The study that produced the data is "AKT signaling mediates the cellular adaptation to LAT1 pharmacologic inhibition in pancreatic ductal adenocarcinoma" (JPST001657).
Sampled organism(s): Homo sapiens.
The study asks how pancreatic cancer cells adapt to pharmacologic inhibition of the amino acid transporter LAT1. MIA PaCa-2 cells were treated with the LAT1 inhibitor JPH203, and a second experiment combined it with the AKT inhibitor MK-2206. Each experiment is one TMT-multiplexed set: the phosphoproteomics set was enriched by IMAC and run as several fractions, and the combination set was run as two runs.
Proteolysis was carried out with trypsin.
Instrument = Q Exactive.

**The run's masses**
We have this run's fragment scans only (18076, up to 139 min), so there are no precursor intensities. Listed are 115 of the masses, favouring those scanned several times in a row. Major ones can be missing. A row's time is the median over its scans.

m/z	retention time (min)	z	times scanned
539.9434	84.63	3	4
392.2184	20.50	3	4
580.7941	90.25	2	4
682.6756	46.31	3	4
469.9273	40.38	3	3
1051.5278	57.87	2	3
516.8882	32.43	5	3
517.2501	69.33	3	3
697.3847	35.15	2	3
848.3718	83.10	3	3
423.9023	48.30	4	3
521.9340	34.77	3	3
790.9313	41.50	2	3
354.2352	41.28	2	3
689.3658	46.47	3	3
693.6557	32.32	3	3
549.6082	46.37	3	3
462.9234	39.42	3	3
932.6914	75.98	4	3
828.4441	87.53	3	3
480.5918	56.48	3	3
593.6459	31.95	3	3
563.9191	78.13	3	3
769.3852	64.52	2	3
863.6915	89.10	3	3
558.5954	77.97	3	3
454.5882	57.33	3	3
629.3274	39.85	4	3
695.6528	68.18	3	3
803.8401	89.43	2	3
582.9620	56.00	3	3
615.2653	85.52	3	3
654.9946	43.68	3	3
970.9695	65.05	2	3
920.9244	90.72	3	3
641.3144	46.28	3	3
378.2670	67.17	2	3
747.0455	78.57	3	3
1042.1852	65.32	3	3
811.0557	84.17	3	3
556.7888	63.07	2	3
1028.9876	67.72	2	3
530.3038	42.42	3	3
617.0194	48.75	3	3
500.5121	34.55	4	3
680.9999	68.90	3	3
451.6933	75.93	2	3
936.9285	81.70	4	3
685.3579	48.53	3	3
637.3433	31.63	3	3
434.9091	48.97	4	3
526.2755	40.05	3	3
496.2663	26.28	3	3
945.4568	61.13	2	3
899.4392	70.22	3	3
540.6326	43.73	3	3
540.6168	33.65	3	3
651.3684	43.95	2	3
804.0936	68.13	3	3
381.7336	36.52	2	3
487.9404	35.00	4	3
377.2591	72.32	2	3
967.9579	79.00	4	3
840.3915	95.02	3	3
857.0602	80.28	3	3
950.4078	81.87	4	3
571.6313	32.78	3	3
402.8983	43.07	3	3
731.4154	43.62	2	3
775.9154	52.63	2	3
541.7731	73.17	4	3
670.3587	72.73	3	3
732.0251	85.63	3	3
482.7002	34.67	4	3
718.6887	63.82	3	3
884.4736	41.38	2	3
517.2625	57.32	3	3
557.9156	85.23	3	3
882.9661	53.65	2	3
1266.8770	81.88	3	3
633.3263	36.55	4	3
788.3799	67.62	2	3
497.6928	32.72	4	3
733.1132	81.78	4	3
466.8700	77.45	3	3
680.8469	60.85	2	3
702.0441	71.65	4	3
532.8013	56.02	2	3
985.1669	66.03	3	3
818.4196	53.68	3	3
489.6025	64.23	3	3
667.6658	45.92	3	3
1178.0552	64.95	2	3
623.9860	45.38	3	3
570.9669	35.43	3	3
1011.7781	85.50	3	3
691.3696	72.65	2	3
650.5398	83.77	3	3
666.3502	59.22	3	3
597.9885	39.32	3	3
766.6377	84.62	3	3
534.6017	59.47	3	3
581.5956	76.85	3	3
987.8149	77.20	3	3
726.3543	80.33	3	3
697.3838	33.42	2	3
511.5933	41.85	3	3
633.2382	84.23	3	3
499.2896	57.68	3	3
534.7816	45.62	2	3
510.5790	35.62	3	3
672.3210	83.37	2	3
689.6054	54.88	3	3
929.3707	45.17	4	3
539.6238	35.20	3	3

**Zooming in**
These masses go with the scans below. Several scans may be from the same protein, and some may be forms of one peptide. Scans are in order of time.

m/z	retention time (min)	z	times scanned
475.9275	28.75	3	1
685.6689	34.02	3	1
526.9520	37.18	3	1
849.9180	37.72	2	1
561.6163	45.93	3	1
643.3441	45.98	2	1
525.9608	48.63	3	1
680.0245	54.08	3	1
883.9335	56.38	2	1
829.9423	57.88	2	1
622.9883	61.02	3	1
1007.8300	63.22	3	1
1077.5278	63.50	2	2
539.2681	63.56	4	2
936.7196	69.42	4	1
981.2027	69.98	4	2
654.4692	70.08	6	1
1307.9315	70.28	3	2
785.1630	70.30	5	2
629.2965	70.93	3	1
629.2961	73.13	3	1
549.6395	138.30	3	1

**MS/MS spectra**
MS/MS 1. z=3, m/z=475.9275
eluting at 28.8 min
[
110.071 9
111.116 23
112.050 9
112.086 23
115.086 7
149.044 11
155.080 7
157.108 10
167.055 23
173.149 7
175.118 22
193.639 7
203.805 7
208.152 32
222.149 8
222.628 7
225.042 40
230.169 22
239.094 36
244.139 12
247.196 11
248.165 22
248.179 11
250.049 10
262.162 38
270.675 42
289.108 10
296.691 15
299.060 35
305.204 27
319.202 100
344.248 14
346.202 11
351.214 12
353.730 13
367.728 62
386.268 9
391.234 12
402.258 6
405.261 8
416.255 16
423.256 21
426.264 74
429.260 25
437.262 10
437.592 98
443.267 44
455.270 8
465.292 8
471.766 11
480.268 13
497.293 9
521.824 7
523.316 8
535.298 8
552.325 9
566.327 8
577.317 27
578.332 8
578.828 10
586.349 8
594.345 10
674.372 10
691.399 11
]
Candidates:
1. [TMT6plex]-RGPPPPPRS[Phospho]R | 99%
Peak annotations: 112.09 [R-NH3 immonium]; 157.11 [y1-H2O+]; 175.12 [y1+]; 193.64 [b1++]; 222.15 [b2++]; 230.17 [tag ion]; 244.14 [y2-H3PO4+]; 262.16 [b3-NH3++]; 270.68 [b3++]; 319.20 [b4++]; 346.20 [y6-H3PO4++]; 351.21 [internal-PPR]; 367.73 [b5++]; 386.27 [b1+]; 416.26 [b6++]; 426.26 [b2-NH3+]; 443.27 [p-H3PO4+++]; 471.77 [y9-H3PO4++]; 497.29 [y4-H3PO4+]; 523.32 [b3-NH3+]; 594.35 [y5-H3PO4+]; 691.40 [y6-H3PO4+]

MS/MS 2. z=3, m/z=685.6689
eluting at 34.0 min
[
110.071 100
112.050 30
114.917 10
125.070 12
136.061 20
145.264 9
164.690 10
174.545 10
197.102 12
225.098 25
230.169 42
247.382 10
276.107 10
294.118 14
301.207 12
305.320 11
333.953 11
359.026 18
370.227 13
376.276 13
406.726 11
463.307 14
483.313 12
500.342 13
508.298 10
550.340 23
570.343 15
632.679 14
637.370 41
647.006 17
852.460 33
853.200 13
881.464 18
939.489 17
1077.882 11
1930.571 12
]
Candidates:
1. [TMT6plex]-AS[Phospho]LSHSSHSSQSSSK[TMT6plex] | 90%
Peak annotations: 110.07 [H immonium]; 197.10 [internal-SH-CO]; 225.10 [internal-SH]; 230.17 [tag ion]; 301.21 [b1+]; 370.23 [b2-H3PO4+]; 376.28 [y1+]; 463.31 [y2+]; 483.31 [b3-H3PO4+]; 550.34 [y3+]; 570.34 [b4-H3PO4+]; 637.37 [y4+]; 852.46 [y6+]; 881.46 [b7-H3PO4+]; 939.49 [y7+]

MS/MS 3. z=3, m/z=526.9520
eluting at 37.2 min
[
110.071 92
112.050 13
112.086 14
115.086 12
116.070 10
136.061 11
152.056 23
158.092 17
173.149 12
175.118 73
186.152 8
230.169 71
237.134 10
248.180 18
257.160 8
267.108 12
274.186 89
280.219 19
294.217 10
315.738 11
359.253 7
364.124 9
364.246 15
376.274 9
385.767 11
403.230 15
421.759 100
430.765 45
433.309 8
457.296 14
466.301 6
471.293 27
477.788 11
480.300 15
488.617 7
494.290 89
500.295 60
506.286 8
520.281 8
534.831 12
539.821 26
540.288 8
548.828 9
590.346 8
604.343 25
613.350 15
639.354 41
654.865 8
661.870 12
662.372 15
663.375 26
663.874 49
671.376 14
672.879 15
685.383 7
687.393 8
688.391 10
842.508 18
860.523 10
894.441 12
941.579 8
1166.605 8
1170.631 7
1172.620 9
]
Candidates:
1. [TMT6plex]-K[TMT6plex]AS[Phospho]DVHEVR | 99%
Peak annotations: 110.07 [H immonium]; 112.09 [R-NH3 immonium]; 158.09 [y1-NH3+]; 175.12 [y1+]; 230.17 [tag ion]; 237.13 [internal-VH]; 257.16 [y2-NH3+]; 267.11 [internal-HE]; 274.19 [y2+]; 294.22 [b1++]; 364.25 [b3-H3PO4++]; 403.23 [y3+]; 421.76 [b4-H3PO4++]; 471.29 [b5-H3PO4++]; 494.29 [p-H3PO4+++]; 520.28 [b5++]; 539.82 [b6-H3PO4++]; 540.29 [y4+]; 604.34 [b7-H3PO4++]; 639.35 [y5+]; 842.51 [b4-H3PO4+]; 894.44 [y8-H3PO4+]; 941.58 [b5-H3PO4+]

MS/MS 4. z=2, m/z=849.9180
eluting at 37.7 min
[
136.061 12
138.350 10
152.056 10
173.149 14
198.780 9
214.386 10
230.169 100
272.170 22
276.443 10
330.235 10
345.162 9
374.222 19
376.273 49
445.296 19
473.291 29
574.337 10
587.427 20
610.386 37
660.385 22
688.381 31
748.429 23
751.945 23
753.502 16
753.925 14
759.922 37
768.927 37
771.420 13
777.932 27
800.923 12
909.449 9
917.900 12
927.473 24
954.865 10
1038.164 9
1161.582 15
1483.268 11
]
Candidates:
1. [TMT6plex]-SGVTNM[Oxidation]SS[Phospho]PHK[TMT6plex] | 80%
2. [TMT6plex]-SGVTNM[Oxidation]S[Phospho]SPHK[TMT6plex] | 15%
The site of the modification is ambiguous.
Peak annotations, taking the likeliest candidate: 230.17 [tag ion]; 374.22 [b2+]; 376.27 [y1+]; 445.30 [a3+]; 473.29 [b3+]; 574.34 [b4+]; 610.39 [y3+]; 660.39 [a5+]; 688.38 [b5+]; 771.42 [b6-CH4SO+]; 800.92 [p-H3PO4++]

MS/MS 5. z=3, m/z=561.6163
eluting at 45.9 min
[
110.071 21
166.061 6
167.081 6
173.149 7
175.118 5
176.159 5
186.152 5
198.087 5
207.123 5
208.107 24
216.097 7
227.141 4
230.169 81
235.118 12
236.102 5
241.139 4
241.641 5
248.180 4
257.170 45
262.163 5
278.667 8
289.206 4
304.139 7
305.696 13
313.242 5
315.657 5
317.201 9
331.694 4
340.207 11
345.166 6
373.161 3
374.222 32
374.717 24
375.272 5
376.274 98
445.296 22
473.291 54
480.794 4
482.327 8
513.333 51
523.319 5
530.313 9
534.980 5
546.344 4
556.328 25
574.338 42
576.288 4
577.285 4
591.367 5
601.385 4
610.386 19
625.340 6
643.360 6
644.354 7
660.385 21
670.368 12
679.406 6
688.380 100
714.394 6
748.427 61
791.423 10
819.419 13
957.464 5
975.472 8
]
Candidates:
1. [TMT6plex]-SGVTNMSS[Phospho]PHK[TMT6plex] | 98%
Peak annotations: 110.07 [H immonium]; 198.09 [internal-TN-H2O]; 207.12 [internal-PH-CO]; 216.10 [internal-TN]; 230.17 [tag ion]; 235.12 [internal-PH]; 257.17 [y2++]; 289.21 [a1+]; 305.70 [y3++]; 317.20 [b1+]; 340.21 [y4-H3PO4++]; 374.22 [b2+]; 376.27 [y1+]; 445.30 [a3+]; 473.29 [b3+]; 513.33 [y2+]; 546.34 [a4+]; 556.33 [b4-H2O+]; 574.34 [b4+]; 610.39 [y3+]; 660.39 [a5+]; 670.37 [b5-H2O+]; 679.41 [y4-H3PO4+]; 688.38 [b5+]; 791.42 [a6+]; 819.42 [b6+]; 975.47 [b8-H3PO4+]

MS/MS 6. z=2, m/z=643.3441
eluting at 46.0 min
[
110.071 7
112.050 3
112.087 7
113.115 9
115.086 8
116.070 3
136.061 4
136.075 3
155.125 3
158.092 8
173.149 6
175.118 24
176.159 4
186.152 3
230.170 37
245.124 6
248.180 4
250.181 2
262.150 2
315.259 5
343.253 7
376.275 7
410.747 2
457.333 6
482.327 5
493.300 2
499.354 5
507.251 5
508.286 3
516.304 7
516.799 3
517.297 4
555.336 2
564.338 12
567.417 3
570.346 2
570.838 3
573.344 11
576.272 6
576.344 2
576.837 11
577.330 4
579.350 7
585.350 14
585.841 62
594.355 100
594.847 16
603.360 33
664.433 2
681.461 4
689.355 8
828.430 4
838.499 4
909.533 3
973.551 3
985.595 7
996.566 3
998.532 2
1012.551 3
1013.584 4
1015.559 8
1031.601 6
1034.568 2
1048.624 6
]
Candidates:
1. [TMT6plex]-IRLS[Phospho]SSASR | 99%
Peak annotations: 112.09 [R-NH3 immonium]; 158.09 [y1-NH3+]; 175.12 [y1+]; 230.17 [tag ion]; 245.12 [y2-NH3+]; 262.15 [y2+]; 315.26 [a1+]; 343.25 [b1+]; 482.33 [b2-NH3+]; 499.35 [b2+]; 507.25 [y5+]; 576.27 [y6-H3PO4+]; 594.36 [p-H3PO4++]; 681.46 [b4-H3PO4+]; 689.36 [y7-H3PO4+]; 1013.58 [b8-H3PO4+]

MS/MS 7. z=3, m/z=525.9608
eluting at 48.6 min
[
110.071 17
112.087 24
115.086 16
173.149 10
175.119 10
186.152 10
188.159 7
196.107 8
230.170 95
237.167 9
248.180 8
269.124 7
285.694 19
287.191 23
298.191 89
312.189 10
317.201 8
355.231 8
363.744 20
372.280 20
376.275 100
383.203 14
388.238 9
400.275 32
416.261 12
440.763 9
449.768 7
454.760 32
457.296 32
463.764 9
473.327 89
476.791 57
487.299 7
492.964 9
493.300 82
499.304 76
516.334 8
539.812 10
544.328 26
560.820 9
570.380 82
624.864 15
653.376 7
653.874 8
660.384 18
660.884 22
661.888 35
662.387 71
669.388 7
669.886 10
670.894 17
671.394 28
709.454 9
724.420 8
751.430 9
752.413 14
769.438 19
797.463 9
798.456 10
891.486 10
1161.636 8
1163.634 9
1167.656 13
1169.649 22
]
Candidates:
1. [TMT6plex]-GLGS[Phospho]PERPPK[TMT6plex] | 99%
Peak annotations: 112.09 [R-NH3 immonium]; 230.17 [tag ion]; 237.17 [y2++]; 285.69 [y3++]; 287.19 [b1+]; 355.23 [y4-NH3++]; 363.74 [y4++]; 372.28 [a2+]; 376.28 [y1+]; 383.20 [internal-PER]; 400.28 [b2+]; 454.76 [b7-H3PO4++]; 457.30 [b3+]; 473.33 [y2+]; 476.79 [y6++]; 493.30 [p-H3PO4+++]; 539.81 [y8-H3PO4++]; 570.38 [y3+]; 709.45 [y4-NH3+]; 752.41 [b6-H3PO4+]

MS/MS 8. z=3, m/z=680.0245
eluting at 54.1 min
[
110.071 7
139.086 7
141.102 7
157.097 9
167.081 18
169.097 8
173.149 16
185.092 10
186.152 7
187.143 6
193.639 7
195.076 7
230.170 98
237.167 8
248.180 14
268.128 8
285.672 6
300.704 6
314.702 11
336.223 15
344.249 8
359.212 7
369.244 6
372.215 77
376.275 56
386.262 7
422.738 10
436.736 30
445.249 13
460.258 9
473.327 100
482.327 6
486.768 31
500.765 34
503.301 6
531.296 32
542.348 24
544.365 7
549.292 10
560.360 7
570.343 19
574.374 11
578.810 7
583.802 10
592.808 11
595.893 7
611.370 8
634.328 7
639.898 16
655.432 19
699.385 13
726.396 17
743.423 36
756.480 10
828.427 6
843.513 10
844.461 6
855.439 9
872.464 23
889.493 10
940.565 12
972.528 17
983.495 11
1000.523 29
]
Candidates:
1. [TMT6plex]-RLEDEQPSTLS[Phospho]PK[TMT6plex] | 75%
2. [TMT6plex]-RLEDEQPST[Phospho]LSPK[TMT6plex] | 20%
The site of the modification is ambiguous.
Peak annotations, taking the likeliest candidate: 157.10 [internal-PS-CO]; 167.08 [internal-PS-H2O]; 185.09 [internal-PS]; 193.64 [b1++]; 230.17 [tag ion]; 237.17 [y2++]; 314.70 [b3++]; 372.22 [b4++]; 376.28 [y1+]; 436.74 [b5++]; 473.33 [y2+]; 482.33 [b2-NH3+]; 500.77 [b6++]; 542.35 [y3-H3PO4+]; 549.29 [b7++]; 583.80 [y8++]; 592.81 [b8++]; 611.37 [b3-NH3+]; 634.33 [b9-H2O++]; 655.43 [y4-H3PO4+]; 726.40 [b4-NH3+]; 743.42 [b4+]; 756.48 [y5-H3PO4+]; 843.51 [y6-H3PO4+]; 855.44 [b5-NH3+]; 872.46 [b5+]; 940.57 [y7-H3PO4+]; 972.53 [a6+]; 983.50 [b6-NH3+]; 1000.52 [b6+]

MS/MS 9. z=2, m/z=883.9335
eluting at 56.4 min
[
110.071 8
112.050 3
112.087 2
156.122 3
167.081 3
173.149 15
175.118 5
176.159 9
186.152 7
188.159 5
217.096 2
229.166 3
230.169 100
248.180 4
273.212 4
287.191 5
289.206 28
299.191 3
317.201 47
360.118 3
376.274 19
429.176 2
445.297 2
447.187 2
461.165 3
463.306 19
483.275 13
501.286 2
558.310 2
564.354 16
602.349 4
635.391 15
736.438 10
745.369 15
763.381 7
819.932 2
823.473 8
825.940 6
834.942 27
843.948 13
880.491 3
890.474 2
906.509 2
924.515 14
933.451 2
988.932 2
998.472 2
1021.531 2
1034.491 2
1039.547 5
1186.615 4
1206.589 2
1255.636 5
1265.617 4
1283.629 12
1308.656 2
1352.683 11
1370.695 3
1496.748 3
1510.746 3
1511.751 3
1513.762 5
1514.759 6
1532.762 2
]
Candidates:
1. [TMT6plex]-SPS[Phospho]FDTSTATSK[TMT6plex] | 95%
Peak annotations: 230.17 [tag ion]; 289.21 [a1+]; 317.20 [b1+]; 376.27 [y1+]; 445.30 [y2-H2O+]; 463.31 [y2+]; 483.28 [b3-H3PO4+]; 564.35 [y3+]; 635.39 [y4+]; 736.44 [y5+]; 745.37 [b5-H3PO4+]; 823.47 [y6+]; 834.94 [p-H3PO4++]; 906.51 [y7-H2O+]; 924.52 [y7+]; 933.45 [b7-H3PO4+]; 1021.53 [y8-H2O+]; 1034.49 [b8-H3PO4+]; 1039.55 [y8+]; 1186.62 [y9+]; 1206.59 [b10-H3PO4+]; 1255.64 [y10-H3PO4+]; 1352.68 [y11-H3PO4+]

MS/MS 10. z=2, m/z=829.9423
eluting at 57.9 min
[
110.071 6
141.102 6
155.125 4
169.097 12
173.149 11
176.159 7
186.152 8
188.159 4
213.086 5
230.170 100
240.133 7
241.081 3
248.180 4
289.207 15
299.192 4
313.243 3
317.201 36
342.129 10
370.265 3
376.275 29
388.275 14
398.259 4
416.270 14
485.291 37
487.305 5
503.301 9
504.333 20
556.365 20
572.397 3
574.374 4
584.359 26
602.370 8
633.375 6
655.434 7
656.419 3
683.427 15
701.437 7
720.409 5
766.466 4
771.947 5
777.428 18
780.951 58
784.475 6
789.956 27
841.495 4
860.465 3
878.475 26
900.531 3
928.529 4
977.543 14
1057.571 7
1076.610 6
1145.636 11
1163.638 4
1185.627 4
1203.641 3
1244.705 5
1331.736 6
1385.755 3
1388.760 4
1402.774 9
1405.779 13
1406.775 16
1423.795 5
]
Candidates:
1. [TMT6plex]-SVS[Phospho]VVTGSEQK[TMT6plex] | 99%
Peak annotations: 230.17 [tag ion]; 289.21 [a1+]; 317.20 [b1+]; 376.28 [y1+]; 388.28 [a2+]; 398.26 [b2-H2O+]; 416.27 [b2+]; 485.29 [b3-H3PO4+]; 487.31 [y2-NH3+]; 504.33 [y2+]; 584.36 [b4-H3PO4+]; 633.38 [y3+]; 683.43 [b5-H3PO4+]; 720.41 [y4+]; 777.43 [y5+]; 780.95 [p-H3PO4++]; 784.48 [b6-H3PO4+]; 841.50 [b7-H3PO4+]; 860.47 [y6-H2O+]; 878.48 [y6+]; 928.53 [b8-H3PO4+]; 977.54 [y7+]; 1057.57 [b9-H3PO4+]; 1076.61 [y8+]; 1145.64 [y9-H3PO4+]; 1185.63 [b10-H3PO4+]; 1244.71 [y10-H3PO4+]

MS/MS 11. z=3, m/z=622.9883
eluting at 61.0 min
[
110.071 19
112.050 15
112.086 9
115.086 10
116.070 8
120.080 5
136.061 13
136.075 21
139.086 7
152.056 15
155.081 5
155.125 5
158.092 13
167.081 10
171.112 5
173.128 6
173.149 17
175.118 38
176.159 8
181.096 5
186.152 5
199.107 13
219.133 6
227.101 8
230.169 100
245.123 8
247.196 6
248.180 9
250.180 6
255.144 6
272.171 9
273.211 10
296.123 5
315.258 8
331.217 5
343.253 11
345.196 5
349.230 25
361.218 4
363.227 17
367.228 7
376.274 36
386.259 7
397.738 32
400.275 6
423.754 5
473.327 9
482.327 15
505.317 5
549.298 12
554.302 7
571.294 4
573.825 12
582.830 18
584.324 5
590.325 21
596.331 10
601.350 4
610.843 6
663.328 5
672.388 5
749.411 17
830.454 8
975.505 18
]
Candidates:
1. [TMT6plex]-LRPES[Phospho]PESLTSVSR | 99%
Peak annotations: 112.09 [R-NH3 immonium]; 158.09 [y1-NH3+]; 175.12 [y1+]; 230.17 [tag ion]; 245.12 [y2-NH3+]; 250.18 [b2++]; 315.26 [a1+]; 343.25 [b1+]; 361.22 [y3+]; 363.23 [b4++]; 397.74 [b5-H3PO4++]; 482.33 [b2-NH3+]; 549.30 [y5+]; 554.30 [b8-H3PO4++]; 590.33 [p-H3PO4+++]; 610.84 [b9-H3PO4++]; 749.41 [y7+]; 975.51 [y9+]

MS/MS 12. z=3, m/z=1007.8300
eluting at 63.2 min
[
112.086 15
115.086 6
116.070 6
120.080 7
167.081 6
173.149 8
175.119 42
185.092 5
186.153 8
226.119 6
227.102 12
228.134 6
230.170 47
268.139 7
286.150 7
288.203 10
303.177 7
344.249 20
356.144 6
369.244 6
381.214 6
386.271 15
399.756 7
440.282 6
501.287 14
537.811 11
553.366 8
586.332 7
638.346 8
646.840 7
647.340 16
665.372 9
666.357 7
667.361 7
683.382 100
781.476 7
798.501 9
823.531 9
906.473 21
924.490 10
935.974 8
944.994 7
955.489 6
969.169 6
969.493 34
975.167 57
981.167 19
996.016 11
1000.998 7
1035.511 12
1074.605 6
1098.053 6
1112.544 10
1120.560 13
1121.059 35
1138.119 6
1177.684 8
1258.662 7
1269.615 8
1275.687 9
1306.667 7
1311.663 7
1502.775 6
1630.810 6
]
Candidates:
1. [TMT6plex]-RALVEFESNPEETREPGS[Phospho]PPSVQR with an M+1 precursor | 90%
Peak annotations: 112.09 [R-NH3 immonium]; 120.08 [F immonium]; 167.08 [internal-PS-H2O]; 175.12 [y1+]; 185.09 [internal-PS]; 227.10 [internal-PE]; 228.13 [internal-VQ]; 230.17 [tag ion]; 286.15 [y2-NH3+]; 303.18 [y2+]; 356.14 [internal-PEE]; 381.21 [internal-PPSV]; 386.27 [b1+]; 399.76 [b5++]; 440.28 [b2-NH3+]; 537.81 [b7++]; 553.37 [b3-NH3+]; 586.33 [y5+]; 638.35 [b9++]; 646.84 [y12-H3PO4++]; 647.34 [y12-H3PO4++ isotope]; 665.37 [y6-H2O+]; 666.36 [y6-NH3+]; 667.36 [y6-NH3+ isotope]; 683.38 [y6+]; 781.48 [b5-NH3+]; 798.50 [b5+]; 906.47 [y9-H3PO4+]; 935.97 [b14-NH3++]; 1035.51 [y10-H3PO4+]; 1074.61 [b7+]; 1120.56 [b18-H3PO4++]; 1121.06 [b18-H3PO4++ isotope]; 1258.66 [b9-NH3+]; 1275.69 [b9+]; 1630.81 [b12+]

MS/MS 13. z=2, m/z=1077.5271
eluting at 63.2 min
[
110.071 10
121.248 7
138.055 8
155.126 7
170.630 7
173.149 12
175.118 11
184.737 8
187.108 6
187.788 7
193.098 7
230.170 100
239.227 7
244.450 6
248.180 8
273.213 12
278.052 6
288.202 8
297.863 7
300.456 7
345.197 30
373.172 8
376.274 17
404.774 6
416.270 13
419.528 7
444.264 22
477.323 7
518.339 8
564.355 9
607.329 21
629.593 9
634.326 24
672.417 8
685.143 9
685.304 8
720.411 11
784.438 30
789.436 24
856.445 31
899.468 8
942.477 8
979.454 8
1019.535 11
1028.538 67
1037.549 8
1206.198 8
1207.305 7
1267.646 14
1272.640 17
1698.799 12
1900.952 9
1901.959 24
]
Candidates:
1. [TMT6plex]-DVYLS[Phospho]PRDDGYSTK[TMT6plex] | 99%
Peak annotations: 230.17 [tag ion]; 345.20 [b1+]; 376.27 [y1+]; 416.27 [a2+]; 444.26 [b2+]; 477.32 [y2+]; 564.36 [y3+]; 607.33 [b3+]; 634.33 [y9++]; 720.41 [b4+]; 784.44 [y5+]; 789.44 [b5-H3PO4+]; 856.45 [y13-H3PO4++]; 899.47 [y6+]; 1028.54 [p-H3PO4++]; 1267.65 [y9+]; 1272.64 [b9-H3PO4+]

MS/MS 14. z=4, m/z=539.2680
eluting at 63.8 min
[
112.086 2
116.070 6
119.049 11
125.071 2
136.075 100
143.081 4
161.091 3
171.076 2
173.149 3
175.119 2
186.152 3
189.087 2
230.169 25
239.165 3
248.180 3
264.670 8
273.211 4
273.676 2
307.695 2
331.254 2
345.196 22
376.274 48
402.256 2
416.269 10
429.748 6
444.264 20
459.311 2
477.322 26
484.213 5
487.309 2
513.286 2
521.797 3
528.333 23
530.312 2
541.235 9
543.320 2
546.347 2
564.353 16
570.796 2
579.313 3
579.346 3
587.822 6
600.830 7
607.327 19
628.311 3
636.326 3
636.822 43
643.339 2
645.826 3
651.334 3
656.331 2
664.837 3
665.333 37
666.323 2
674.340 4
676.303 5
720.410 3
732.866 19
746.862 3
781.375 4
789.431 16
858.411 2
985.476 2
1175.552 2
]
The same neutral mass as scan 13, in a different charge state. The peaks in common include that scan's b1+, b2+, b3+, b4+, y1+, y2+ and y3+.
Candidates:
1. [TMT6plex]-DVYLS[Phospho]PRDDGYSTK[TMT6plex] | 99%
Peak annotations: 112.09 [R-NH3 immonium]; 136.08 [Y immonium]; 161.09 [internal-ST-CO]; 171.08 [internal-ST-H2O]; 189.09 [internal-ST]; 230.17 [tag ion]; 239.17 [y2++]; 273.68 [y3-H2O++]; 345.20 [b1+]; 376.27 [y1+]; 416.27 [a2+]; 444.26 [b2+]; 459.31 [y2-H2O+]; 477.32 [y2+]; 484.21 [internal-PRDD]; 521.80 [b7-H3PO4++]; 541.24 [internal-PRDDG]; 546.35 [y3-H2O+]; 564.35 [y3+]; 579.31 [b8-H3PO4++]; 607.33 [b3+]; 636.82 [b9-H3PO4++]; 665.33 [b10-H3PO4++]; 720.41 [b4+]; 746.86 [b11-H3PO4++]; 789.43 [b5-H3PO4+]

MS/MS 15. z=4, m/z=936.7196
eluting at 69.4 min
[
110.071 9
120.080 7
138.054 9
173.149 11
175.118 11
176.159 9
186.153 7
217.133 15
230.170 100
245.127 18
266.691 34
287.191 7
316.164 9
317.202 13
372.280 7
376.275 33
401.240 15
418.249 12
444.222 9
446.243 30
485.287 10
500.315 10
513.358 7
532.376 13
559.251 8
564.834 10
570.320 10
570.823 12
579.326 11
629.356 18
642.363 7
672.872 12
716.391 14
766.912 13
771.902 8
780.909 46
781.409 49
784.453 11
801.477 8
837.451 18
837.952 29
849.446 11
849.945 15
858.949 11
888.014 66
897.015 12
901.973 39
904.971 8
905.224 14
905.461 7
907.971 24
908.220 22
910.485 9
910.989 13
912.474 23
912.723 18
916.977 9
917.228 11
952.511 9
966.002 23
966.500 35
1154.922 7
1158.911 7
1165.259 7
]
Candidates:
1. [TMT6plex]-SEPVK[TMT6plex]EESSELEQPFAQDTSS[Phospho]VGPDRK[TMT6plex] | 60%
2. [TMT6plex]-SEPVK[TMT6plex]EESSELEQPFAQDT[Phospho]SSVGPDRK[TMT6plex] | 20%
3. [TMT6plex]-SEPVK[TMT6plex]EESSELEQPFAQDTS[Phospho]SVGPDRK[TMT6plex] | 15%
The site of the modification is ambiguous.
Peak annotations, taking the likeliest candidate: 120.08 [F immonium]; 230.17 [tag ion]; 266.69 [y2++]; 316.16 [internal-PFA]; 317.20 [b1+]; 376.28 [y1+]; 401.24 [y5++]; 418.25 [a2+]; 444.22 [internal-QPFA]; 446.24 [b2+]; 485.29 [y7-H3PO4++]; 500.32 [b5++]; 532.38 [y2+]; 559.25 [internal-PFAQD]; 564.83 [b6++]; 579.33 [y9-H3PO4++]; 629.36 [b7++]; 642.36 [b4+]; 672.87 [b8++]; 716.39 [b9++]; 771.90 [b10-H2O++]; 780.91 [b10++]; 781.41 [b10++ isotope]; 784.45 [y5-NH3+]; 801.48 [y5+]; 837.45 [b11++]; 837.95 [b11++ isotope]; 901.97 [b12++]; 966.00 [b13++]; 966.50 [b13++ isotope]

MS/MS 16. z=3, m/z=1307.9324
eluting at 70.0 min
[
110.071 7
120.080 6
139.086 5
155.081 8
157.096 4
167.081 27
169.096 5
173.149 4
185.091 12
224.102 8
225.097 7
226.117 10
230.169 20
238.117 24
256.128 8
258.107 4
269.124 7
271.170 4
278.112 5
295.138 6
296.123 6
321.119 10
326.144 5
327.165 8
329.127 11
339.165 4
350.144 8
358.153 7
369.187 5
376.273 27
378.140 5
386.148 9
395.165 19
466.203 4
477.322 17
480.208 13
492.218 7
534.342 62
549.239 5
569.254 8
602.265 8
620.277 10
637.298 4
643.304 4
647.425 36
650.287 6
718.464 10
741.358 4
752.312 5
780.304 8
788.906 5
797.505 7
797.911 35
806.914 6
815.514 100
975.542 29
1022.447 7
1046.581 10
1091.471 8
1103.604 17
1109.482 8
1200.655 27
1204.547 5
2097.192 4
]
Candidates:
1. [Acetyl]-AEPSAATQSHSISSSSFGAEPSAPGGGGS[Phospho]PGAC[Carbamidomethyl]PALGTK[TMT6plex] | 50%
2. [Acetyl]-AEPSAATQSHSIS[Phospho]SSSFGAEPSAPGGGGSPGAC[Carbamidomethyl]PALGTK[TMT6plex] | 10%
3. [Acetyl]-AEPSAATQSHSISS[Phospho]SSFGAEPSAPGGGGSPGAC[Carbamidomethyl]PALGTK[TMT6plex] | 5%
4. [Acetyl]-AEPSAATQSHSISSS[Phospho]SFGAEPSAPGGGGSPGAC[Carbamidomethyl]PALGTK[TMT6plex] | 5%
The site of the modification is ambiguous.
Peak annotations, taking the likeliest candidate: 110.07 [H immonium]; 120.08 [F immonium]; 155.08 [internal-PG]; 157.10 [internal-PS-CO]; 167.08 [internal-PS-H2O]; 169.10 [internal-AP]; 185.09 [internal-PS]; 225.10 [internal-SH]; 226.12 [internal-APG]; 230.17 [tag ion]; 238.12 [internal-PSA-H2O]; 256.13 [internal-PSA]; 258.11 [internal-GAE]; 269.12 [internal-PGGG]; 326.14 [internal-PGGGG]; 327.17 [internal-PSAA]; 329.13 [internal-AC[Carbamidomethyl]P]; 376.27 [y1+]; 386.15 [internal-PGAC[Carbamidomethyl]]; 477.32 [y2+]; 480.21 [b5-H2O+]; 534.34 [y3+]; 569.25 [b6+]; 647.43 [y4+]; 718.46 [y5+]; 741.36 [y13++]; 797.51 [y6-H2O+]; 797.91 [y16-H3PO4++]; 815.51 [y6+]; 975.54 [y7+]; 1022.45 [b10+]; 1046.58 [y8+]; 1091.47 [b11-H2O+]; 1103.60 [y9+]; 1109.48 [b11+]; 1200.66 [y10+]; 1204.55 [b12-H2O+]

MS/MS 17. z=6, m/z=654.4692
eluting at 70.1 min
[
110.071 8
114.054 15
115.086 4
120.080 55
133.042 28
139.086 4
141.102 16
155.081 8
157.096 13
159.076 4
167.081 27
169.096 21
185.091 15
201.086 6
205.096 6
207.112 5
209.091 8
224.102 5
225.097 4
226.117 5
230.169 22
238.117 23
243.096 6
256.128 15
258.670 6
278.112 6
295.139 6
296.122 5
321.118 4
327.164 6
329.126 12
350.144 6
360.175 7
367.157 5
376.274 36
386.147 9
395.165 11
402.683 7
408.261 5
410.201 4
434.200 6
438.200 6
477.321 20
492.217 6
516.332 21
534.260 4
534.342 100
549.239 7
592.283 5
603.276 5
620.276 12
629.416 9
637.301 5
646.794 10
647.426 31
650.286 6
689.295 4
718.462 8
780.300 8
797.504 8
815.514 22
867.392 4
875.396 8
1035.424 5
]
Candidates:
1. [Acetyl]-AEPSAAT[Phospho]QSHSISSSSFGAEPSAPGGGGSPGAC[Carbamidomethyl]PALGTK[TMT6plex] | 10%
2. [Acetyl]-AEPSAATQSHSISSSSFGAEPSAPGGGGS[Phospho]PGAC[Carbamidomethyl]PALGTK[TMT6plex] | 10%
3. [Acetyl]-AEPS[Phospho]AATQSHSISSSSFGAEPSAPGGGGSPGAC[Carbamidomethyl]PALGTK[TMT6plex] | 5%
4. [Acetyl]-AEPSAATQS[Phospho]HSISSSSFGAEPSAPGGGGSPGAC[Carbamidomethyl]PALGTK[TMT6plex] | 5%
The site of the modification is ambiguous.
Peak annotations, taking the likeliest candidate: 110.07 [H immonium]; 114.05 [b1+]; 120.08 [F immonium]; 133.04 [C(cam) immonium]; 141.10 [internal-AP-CO]; 155.08 [internal-PG]; 157.10 [internal-PS-CO]; 159.08 [internal-SA]; 167.08 [internal-PS-H2O]; 169.10 [internal-AP]; 185.09 [internal-PS]; 201.09 [internal-AE]; 205.10 [internal-FG]; 225.10 [internal-SH]; 226.12 [internal-APG]; 230.17 [tag ion]; 238.12 [internal-PSA-H2O]; 243.10 [b2+]; 256.13 [internal-PSA]; 258.67 [y3-H2O++]; 327.16 [internal-PSAA]; 329.13 [internal-AC[Carbamidomethyl]P]; 376.27 [y1+]; 386.15 [internal-PGAC[Carbamidomethyl]]; 408.26 [y6++]; 410.20 [internal-PSAPG]; 477.32 [y2+]; 516.33 [y3-H2O+]; 534.34 [y3+]; 629.42 [y4-H2O+]; 647.43 [y4+]; 718.46 [y5+]; 797.50 [y6-H2O+]; 815.51 [y6+]

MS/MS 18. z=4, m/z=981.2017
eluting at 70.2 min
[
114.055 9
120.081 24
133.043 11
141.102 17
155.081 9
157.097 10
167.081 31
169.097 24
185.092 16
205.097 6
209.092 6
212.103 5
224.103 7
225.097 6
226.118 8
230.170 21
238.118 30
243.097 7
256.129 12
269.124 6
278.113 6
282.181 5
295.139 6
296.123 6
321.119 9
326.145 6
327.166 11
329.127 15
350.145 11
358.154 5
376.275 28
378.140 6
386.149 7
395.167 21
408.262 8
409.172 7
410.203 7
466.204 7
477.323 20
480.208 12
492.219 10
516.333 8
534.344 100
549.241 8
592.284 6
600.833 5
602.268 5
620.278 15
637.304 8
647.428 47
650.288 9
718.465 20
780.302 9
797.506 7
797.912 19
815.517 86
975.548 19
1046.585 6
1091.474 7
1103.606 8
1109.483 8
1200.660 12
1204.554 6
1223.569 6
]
Candidates:
1. [Acetyl]-AEPSAATQSHSISSSSFGAEPSAPGGGGS[Phospho]PGAC[Carbamidomethyl]PALGTK[TMT6plex] | 65%
Peak annotations: 114.06 [b1+]; 120.08 [F immonium]; 133.04 [C(cam) immonium]; 141.10 [internal-AP-CO]; 155.08 [internal-PG]; 157.10 [internal-PS-CO]; 167.08 [internal-PS-H2O]; 169.10 [internal-AP]; 185.09 [internal-PS]; 205.10 [internal-FG]; 212.10 [internal-PGG]; 225.10 [internal-SH]; 226.12 [internal-APG]; 230.17 [tag ion]; 238.12 [internal-PSA-H2O]; 243.10 [b2+]; 256.13 [internal-PSA]; 269.12 [internal-PGGG]; 282.18 [internal-PAL]; 326.15 [internal-PGGGG]; 327.17 [internal-PSAA]; 329.13 [internal-AC[Carbamidomethyl]P]; 376.28 [y1+]; 386.15 [internal-PGAC[Carbamidomethyl]]; 408.26 [y6++]; 409.17 [b4-H2O+]; 410.20 [internal-PSAPG]; 477.32 [y2+]; 480.21 [b5-H2O+]; 516.33 [y3-H2O+]; 534.34 [y3+]; 600.83 [y10++]; 647.43 [y4+]; 718.47 [y5+]; 797.51 [y6-H2O+]; 797.91 [y16-H3PO4++]; 815.52 [y6+]; 975.55 [y7+]; 1046.59 [y8+]; 1091.47 [b11-H2O+]; 1103.61 [y9+]; 1109.48 [b11+]; 1200.66 [y10+]; 1204.55 [b12-H2O+]

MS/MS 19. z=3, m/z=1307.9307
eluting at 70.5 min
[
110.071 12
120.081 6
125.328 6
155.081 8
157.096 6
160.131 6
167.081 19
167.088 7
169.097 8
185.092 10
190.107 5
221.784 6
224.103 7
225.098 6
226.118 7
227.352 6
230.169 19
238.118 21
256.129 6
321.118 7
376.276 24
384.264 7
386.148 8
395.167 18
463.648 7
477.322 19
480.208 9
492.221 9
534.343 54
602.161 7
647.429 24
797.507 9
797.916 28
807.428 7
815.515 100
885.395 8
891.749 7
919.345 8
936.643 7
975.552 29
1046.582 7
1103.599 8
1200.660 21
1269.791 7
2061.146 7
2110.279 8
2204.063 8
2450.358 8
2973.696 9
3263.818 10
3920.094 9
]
Candidates:
1. [Acetyl]-AEPSAATQSHSISSSSFGAEPSAPGGGGS[Phospho]PGAC[Carbamidomethyl]PALGTK[TMT6plex] | 85%
Peak annotations: 110.07 [H immonium]; 120.08 [F immonium]; 155.08 [internal-PG]; 157.10 [internal-PS-CO]; 167.08 [internal-PS-H2O]; 169.10 [internal-AP]; 185.09 [internal-PS]; 225.10 [internal-SH]; 226.12 [internal-APG]; 230.17 [tag ion]; 238.12 [internal-PSA-H2O]; 256.13 [internal-PSA]; 376.28 [y1+]; 386.15 [internal-PGAC[Carbamidomethyl]]; 477.32 [y2+]; 480.21 [b5-H2O+]; 534.34 [y3+]; 647.43 [y4+]; 797.51 [y6-H2O+]; 797.92 [y16-H3PO4++]; 815.52 [y6+]; 885.40 [b9+]; 975.55 [y7+]; 1046.58 [y8+]; 1103.60 [y9+]; 1200.66 [y10+]

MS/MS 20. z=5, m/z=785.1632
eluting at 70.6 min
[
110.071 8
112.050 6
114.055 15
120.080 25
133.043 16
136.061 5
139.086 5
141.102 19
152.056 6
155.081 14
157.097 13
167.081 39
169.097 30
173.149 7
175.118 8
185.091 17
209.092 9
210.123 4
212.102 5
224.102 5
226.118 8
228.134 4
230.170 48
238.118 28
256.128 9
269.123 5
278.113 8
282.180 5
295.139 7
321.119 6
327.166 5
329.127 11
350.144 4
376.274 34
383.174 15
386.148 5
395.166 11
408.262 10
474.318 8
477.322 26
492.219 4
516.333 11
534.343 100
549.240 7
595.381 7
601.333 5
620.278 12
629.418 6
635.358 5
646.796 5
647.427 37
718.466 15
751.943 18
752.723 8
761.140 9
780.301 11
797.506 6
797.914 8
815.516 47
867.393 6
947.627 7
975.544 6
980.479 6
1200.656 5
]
Candidates:
1. [Acetyl]-AEPSAATQSHSISSSSFGAEPSAPGGGGS[Phospho]PGAC[Carbamidomethyl]PALGTK[TMT6plex] | 30%
2. [Acetyl]-AEPSAAT[Phospho]QSHSISSSSFGAEPSAPGGGGSPGAC[Carbamidomethyl]PALGTK[TMT6plex] | 15%
3. [Acetyl]-AEPS[Phospho]AATQSHSISSSSFGAEPSAPGGGGSPGAC[Carbamidomethyl]PALGTK[TMT6plex] | 10%
4. [Acetyl]-AEPSAATQS[Phospho]HSISSSSFGAEPSAPGGGGSPGAC[Carbamidomethyl]PALGTK[TMT6plex] | 10%
The site of the modification is ambiguous.
Peak annotations, taking the likeliest candidate: 110.07 [H immonium]; 114.06 [b1+]; 120.08 [F immonium]; 133.04 [C(cam) immonium]; 141.10 [internal-AP-CO]; 155.08 [internal-PG]; 157.10 [internal-PS-CO]; 167.08 [internal-PS-H2O]; 169.10 [internal-AP]; 185.09 [internal-PS]; 212.10 [internal-PGG]; 226.12 [internal-APG]; 230.17 [tag ion]; 238.12 [internal-PSA-H2O]; 256.13 [internal-PSA]; 269.12 [internal-PGGG]; 282.18 [internal-PAL]; 327.17 [internal-PSAA]; 329.13 [internal-AC[Carbamidomethyl]P]; 376.27 [y1+]; 386.15 [internal-PGAC[Carbamidomethyl]]; 408.26 [y6++]; 477.32 [y2+]; 516.33 [y3-H2O+]; 534.34 [y3+]; 629.42 [y4-H2O+]; 646.80 [b13-NH3++]; 647.43 [y4+]; 718.47 [y5+]; 797.51 [y6-H2O+]; 797.91 [y16-H3PO4++]; 815.52 [y6+]; 975.54 [y7+]; 1200.66 [y10+]

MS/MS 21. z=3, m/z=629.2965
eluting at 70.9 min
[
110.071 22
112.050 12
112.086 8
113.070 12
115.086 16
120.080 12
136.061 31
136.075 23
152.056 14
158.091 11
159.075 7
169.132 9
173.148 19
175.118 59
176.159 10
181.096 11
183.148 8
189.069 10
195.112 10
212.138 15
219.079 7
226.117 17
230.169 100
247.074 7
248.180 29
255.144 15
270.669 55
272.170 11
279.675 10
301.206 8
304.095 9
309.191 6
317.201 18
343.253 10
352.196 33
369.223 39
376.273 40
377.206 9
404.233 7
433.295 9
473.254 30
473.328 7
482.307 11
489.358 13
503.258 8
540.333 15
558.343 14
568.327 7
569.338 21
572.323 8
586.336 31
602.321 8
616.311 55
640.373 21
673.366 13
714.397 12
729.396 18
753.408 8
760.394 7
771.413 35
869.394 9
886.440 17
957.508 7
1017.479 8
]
Candidates:
1. [TMT6plex]-SSS[Phospho]LQGMDMASLPPR | 95%
Peak annotations: 112.09 [R-NH3 immonium]; 158.09 [y1-NH3+]; 175.12 [y1+]; 230.17 [tag ion]; 255.14 [y2-NH3+]; 272.17 [y2+]; 304.10 [internal-GMD]; 317.20 [b1+]; 352.20 [y3-NH3+]; 369.22 [y3+]; 377.21 [y7-H2O++]; 404.23 [b2+]; 473.25 [b3-H3PO4+]; 482.31 [y4+]; 569.34 [y5+]; 586.34 [b4-H3PO4+]; 640.37 [y6+]; 714.40 [b5-H3PO4+]; 753.41 [y7-H2O+]; 771.41 [y7+]; 869.39 [b6+]; 886.44 [y8+]; 1017.48 [y9+]

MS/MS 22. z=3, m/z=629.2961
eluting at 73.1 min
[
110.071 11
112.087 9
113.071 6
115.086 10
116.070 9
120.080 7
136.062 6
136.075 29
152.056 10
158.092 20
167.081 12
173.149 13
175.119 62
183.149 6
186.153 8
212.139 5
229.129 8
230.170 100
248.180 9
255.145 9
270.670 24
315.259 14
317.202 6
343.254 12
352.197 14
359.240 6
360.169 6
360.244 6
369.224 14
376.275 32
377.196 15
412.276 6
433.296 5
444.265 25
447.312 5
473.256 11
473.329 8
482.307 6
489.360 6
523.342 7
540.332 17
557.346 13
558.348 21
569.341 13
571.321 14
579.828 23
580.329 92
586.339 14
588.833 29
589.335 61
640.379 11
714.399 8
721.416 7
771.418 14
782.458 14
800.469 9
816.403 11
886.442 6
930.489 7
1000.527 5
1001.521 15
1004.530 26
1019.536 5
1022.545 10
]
Same precursor as scan 21, but 2 min later. Shared peaks include scan 21's b1+, y1+, y3+, y4+, y5+, y6+, y7+ and y8+.
Candidates:
1. [TMT6plex]-SSS[Phospho]LQGMDMASLPPR | 60%
2. [TMT6plex]-SS[Phospho]SLQGMDMASLPPR | 40%
The site of the modification is ambiguous.
Peak annotations, taking the likeliest candidate: 112.09 [R-NH3 immonium]; 158.09 [y1-NH3+]; 175.12 [y1+]; 230.17 [tag ion]; 255.15 [y2-NH3+]; 317.20 [b1+]; 352.20 [y3-NH3+]; 369.22 [y3+]; 473.26 [b3-H3PO4+]; 482.31 [y4+]; 569.34 [y5+]; 586.34 [b4-H3PO4+]; 640.38 [y6+]; 714.40 [b5-H3PO4+]; 771.42 [y7+]; 886.44 [y8+]

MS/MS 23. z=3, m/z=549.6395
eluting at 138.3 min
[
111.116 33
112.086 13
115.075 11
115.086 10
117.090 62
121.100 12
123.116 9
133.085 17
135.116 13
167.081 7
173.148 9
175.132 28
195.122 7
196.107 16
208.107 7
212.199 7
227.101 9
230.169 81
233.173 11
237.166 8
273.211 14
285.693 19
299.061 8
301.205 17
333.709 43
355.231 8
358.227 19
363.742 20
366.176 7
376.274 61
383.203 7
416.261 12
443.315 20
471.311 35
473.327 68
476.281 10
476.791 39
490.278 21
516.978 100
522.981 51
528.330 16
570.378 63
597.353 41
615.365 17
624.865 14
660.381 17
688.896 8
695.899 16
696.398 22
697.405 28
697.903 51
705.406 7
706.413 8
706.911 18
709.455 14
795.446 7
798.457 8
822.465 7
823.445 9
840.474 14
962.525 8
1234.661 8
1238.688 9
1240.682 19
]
Against scan 7, the neutral mass is about 71.04 Da heavier. The peaks in common include scan 7's y1+, y2+, y2++, y3+, y3++, y4++ and y6++. Moved by the same mass: that scan's b1+ to 358.23 (b2+ here), b2+ to 471.31 (b3+ here), b3+ to 528.33 (b4+ here).
Candidates:
1. [TMT6plex]-AGLGS[Phospho]PERPPK[TMT6plex] | 99%
Peak annotations: 112.09 [R-NH3 immonium]; 227.10 [internal-PE]; 230.17 [tag ion]; 237.17 [y2++]; 273.21 [a1+]; 285.69 [y3++]; 301.21 [b1+]; 355.23 [y4-NH3++]; 358.23 [b2+]; 363.74 [y4++]; 376.27 [y1+]; 383.20 [internal-PER]; 443.32 [a3+]; 471.31 [b3+]; 473.33 [y2+]; 476.79 [y6++]; 490.28 [b8-H3PO4++]; 516.98 [p-H3PO4+++]; 528.33 [b4+]; 570.38 [y3+]; 597.35 [b5-H3PO4+]; 624.87 [y10-H3PO4++]; 709.46 [y4-NH3+]; 823.45 [b7-H3PO4+]

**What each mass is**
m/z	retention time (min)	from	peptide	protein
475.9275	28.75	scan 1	[TMT6plex]-RGPPPPPRS[Phospho]R	RBMX
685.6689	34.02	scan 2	[TMT6plex]-AS[Phospho]LSHSSHSSQSSSK[TMT6plex]	KCNMA1 (or a close relative)
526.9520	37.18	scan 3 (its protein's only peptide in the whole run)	[TMT6plex]-K[TMT6plex]AS[Phospho]DVHEVR	PKM (rests on one peptide)
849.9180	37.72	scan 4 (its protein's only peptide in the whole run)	[TMT6plex]-SGVTNM[Oxidation]SS[Phospho]PHK[TMT6plex] (site uncertain)	TBC1D13 (rests on one peptide)
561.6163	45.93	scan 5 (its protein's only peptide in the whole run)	[TMT6plex]-SGVTNMSS[Phospho]PHK[TMT6plex]	TBC1D13 (rests on one peptide)
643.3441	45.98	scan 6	[TMT6plex]-IRLS[Phospho]SSASR	YTHDC1
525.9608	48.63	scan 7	[TMT6plex]-GLGS[Phospho]PERPPK[TMT6plex]	CCDC86
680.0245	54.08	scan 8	[TMT6plex]-RLEDEQPSTLS[Phospho]PK[TMT6plex] (site uncertain)	KCNMA1
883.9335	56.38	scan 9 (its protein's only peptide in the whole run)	[TMT6plex]-SPS[Phospho]FDTSTATSK[TMT6plex]	DISP2 (rests on one peptide)
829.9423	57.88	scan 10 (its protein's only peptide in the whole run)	[TMT6plex]-SVS[Phospho]VVTGSEQK[TMT6plex]	CEP131 (rests on one peptide)
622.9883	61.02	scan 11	[TMT6plex]-LRPES[Phospho]PESLTSVSR	CCDC86
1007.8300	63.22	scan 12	[TMT6plex]-RALVEFESNPEETREPGS[Phospho]PPSVQR with an M+1 precursor	CCDC86
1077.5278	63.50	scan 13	[TMT6plex]-DVYLS[Phospho]PRDDGYSTK[TMT6plex]	RBMX (or a close relative)
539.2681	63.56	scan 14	[TMT6plex]-DVYLS[Phospho]PRDDGYSTK[TMT6plex]	RBMX (or a close relative)
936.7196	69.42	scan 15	[TMT6plex]-SEPVK[TMT6plex]EESSELEQPFAQDTSS[Phospho]VGPDRK[TMT6plex] (site uncertain)	SAFB (or a close relative)
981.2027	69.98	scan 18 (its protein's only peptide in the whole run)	[Acetyl]-AEPSAATQSHSISSSSFGAEPSAPGGGGS[Phospho]PGAC[Carbamidomethyl]PALGTK[TMT6plex] (uncertain)	RTN3, if the peptide is right (rests on one peptide)
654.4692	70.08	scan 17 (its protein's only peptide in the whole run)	[Acetyl]-AEPSAAT[Phospho]QSHSISSSSFGAEPSAPGGGGSPGAC[Carbamidomethyl]PALGTK[TMT6plex] (only a guess)	RTN3, if the peptide is right (rests on one peptide)
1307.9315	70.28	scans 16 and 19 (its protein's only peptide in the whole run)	[Acetyl]-AEPSAATQSHSISSSSFGAEPSAPGGGGS[Phospho]PGAC[Carbamidomethyl]PALGTK[TMT6plex]	RTN3 (rests on one peptide)
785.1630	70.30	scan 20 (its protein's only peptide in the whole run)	[Acetyl]-AEPSAATQSHSISSSSFGAEPSAPGGGGS[Phospho]PGAC[Carbamidomethyl]PALGTK[TMT6plex] (only a guess)	RTN3, if the peptide is right (rests on one peptide)
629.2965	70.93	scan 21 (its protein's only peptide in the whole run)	[TMT6plex]-SSS[Phospho]LQGMDMASLPPR	WDR33 (rests on one peptide)
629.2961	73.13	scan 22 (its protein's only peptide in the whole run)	[TMT6plex]-SSS[Phospho]LQGMDMASLPPR (site uncertain)	WDR33 (rests on one peptide)
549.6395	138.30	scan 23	[TMT6plex]-AGLGS[Phospho]PERPPK[TMT6plex]	CCDC86

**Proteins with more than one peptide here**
- Scans 1, 13 and 14: 2 peptides of RNA-binding motif protein, X chromosome (RBMX, P38159). These scans cover residues 94-103 and 204-217 of its 391 residues. 1 of the peptides could also come from a close relative.
- Scans 2 and 8: 2 peptides of Isoform 2 of Calcium-activated potassium channel subunit alpha-1 (KCNMA1, Q12791-2). These scans cover residues 697-709 and 1170-1184 of its 1219 residues. 1 of the peptides could also come from a close relative.
- Scans 7, 11, 12 and 23: 4 peptides of Coiled-coil domain-containing protein 86 (CCDC86, Q9H6F5). These scans cover residues 14-27 and 30-64 of its 360 residues.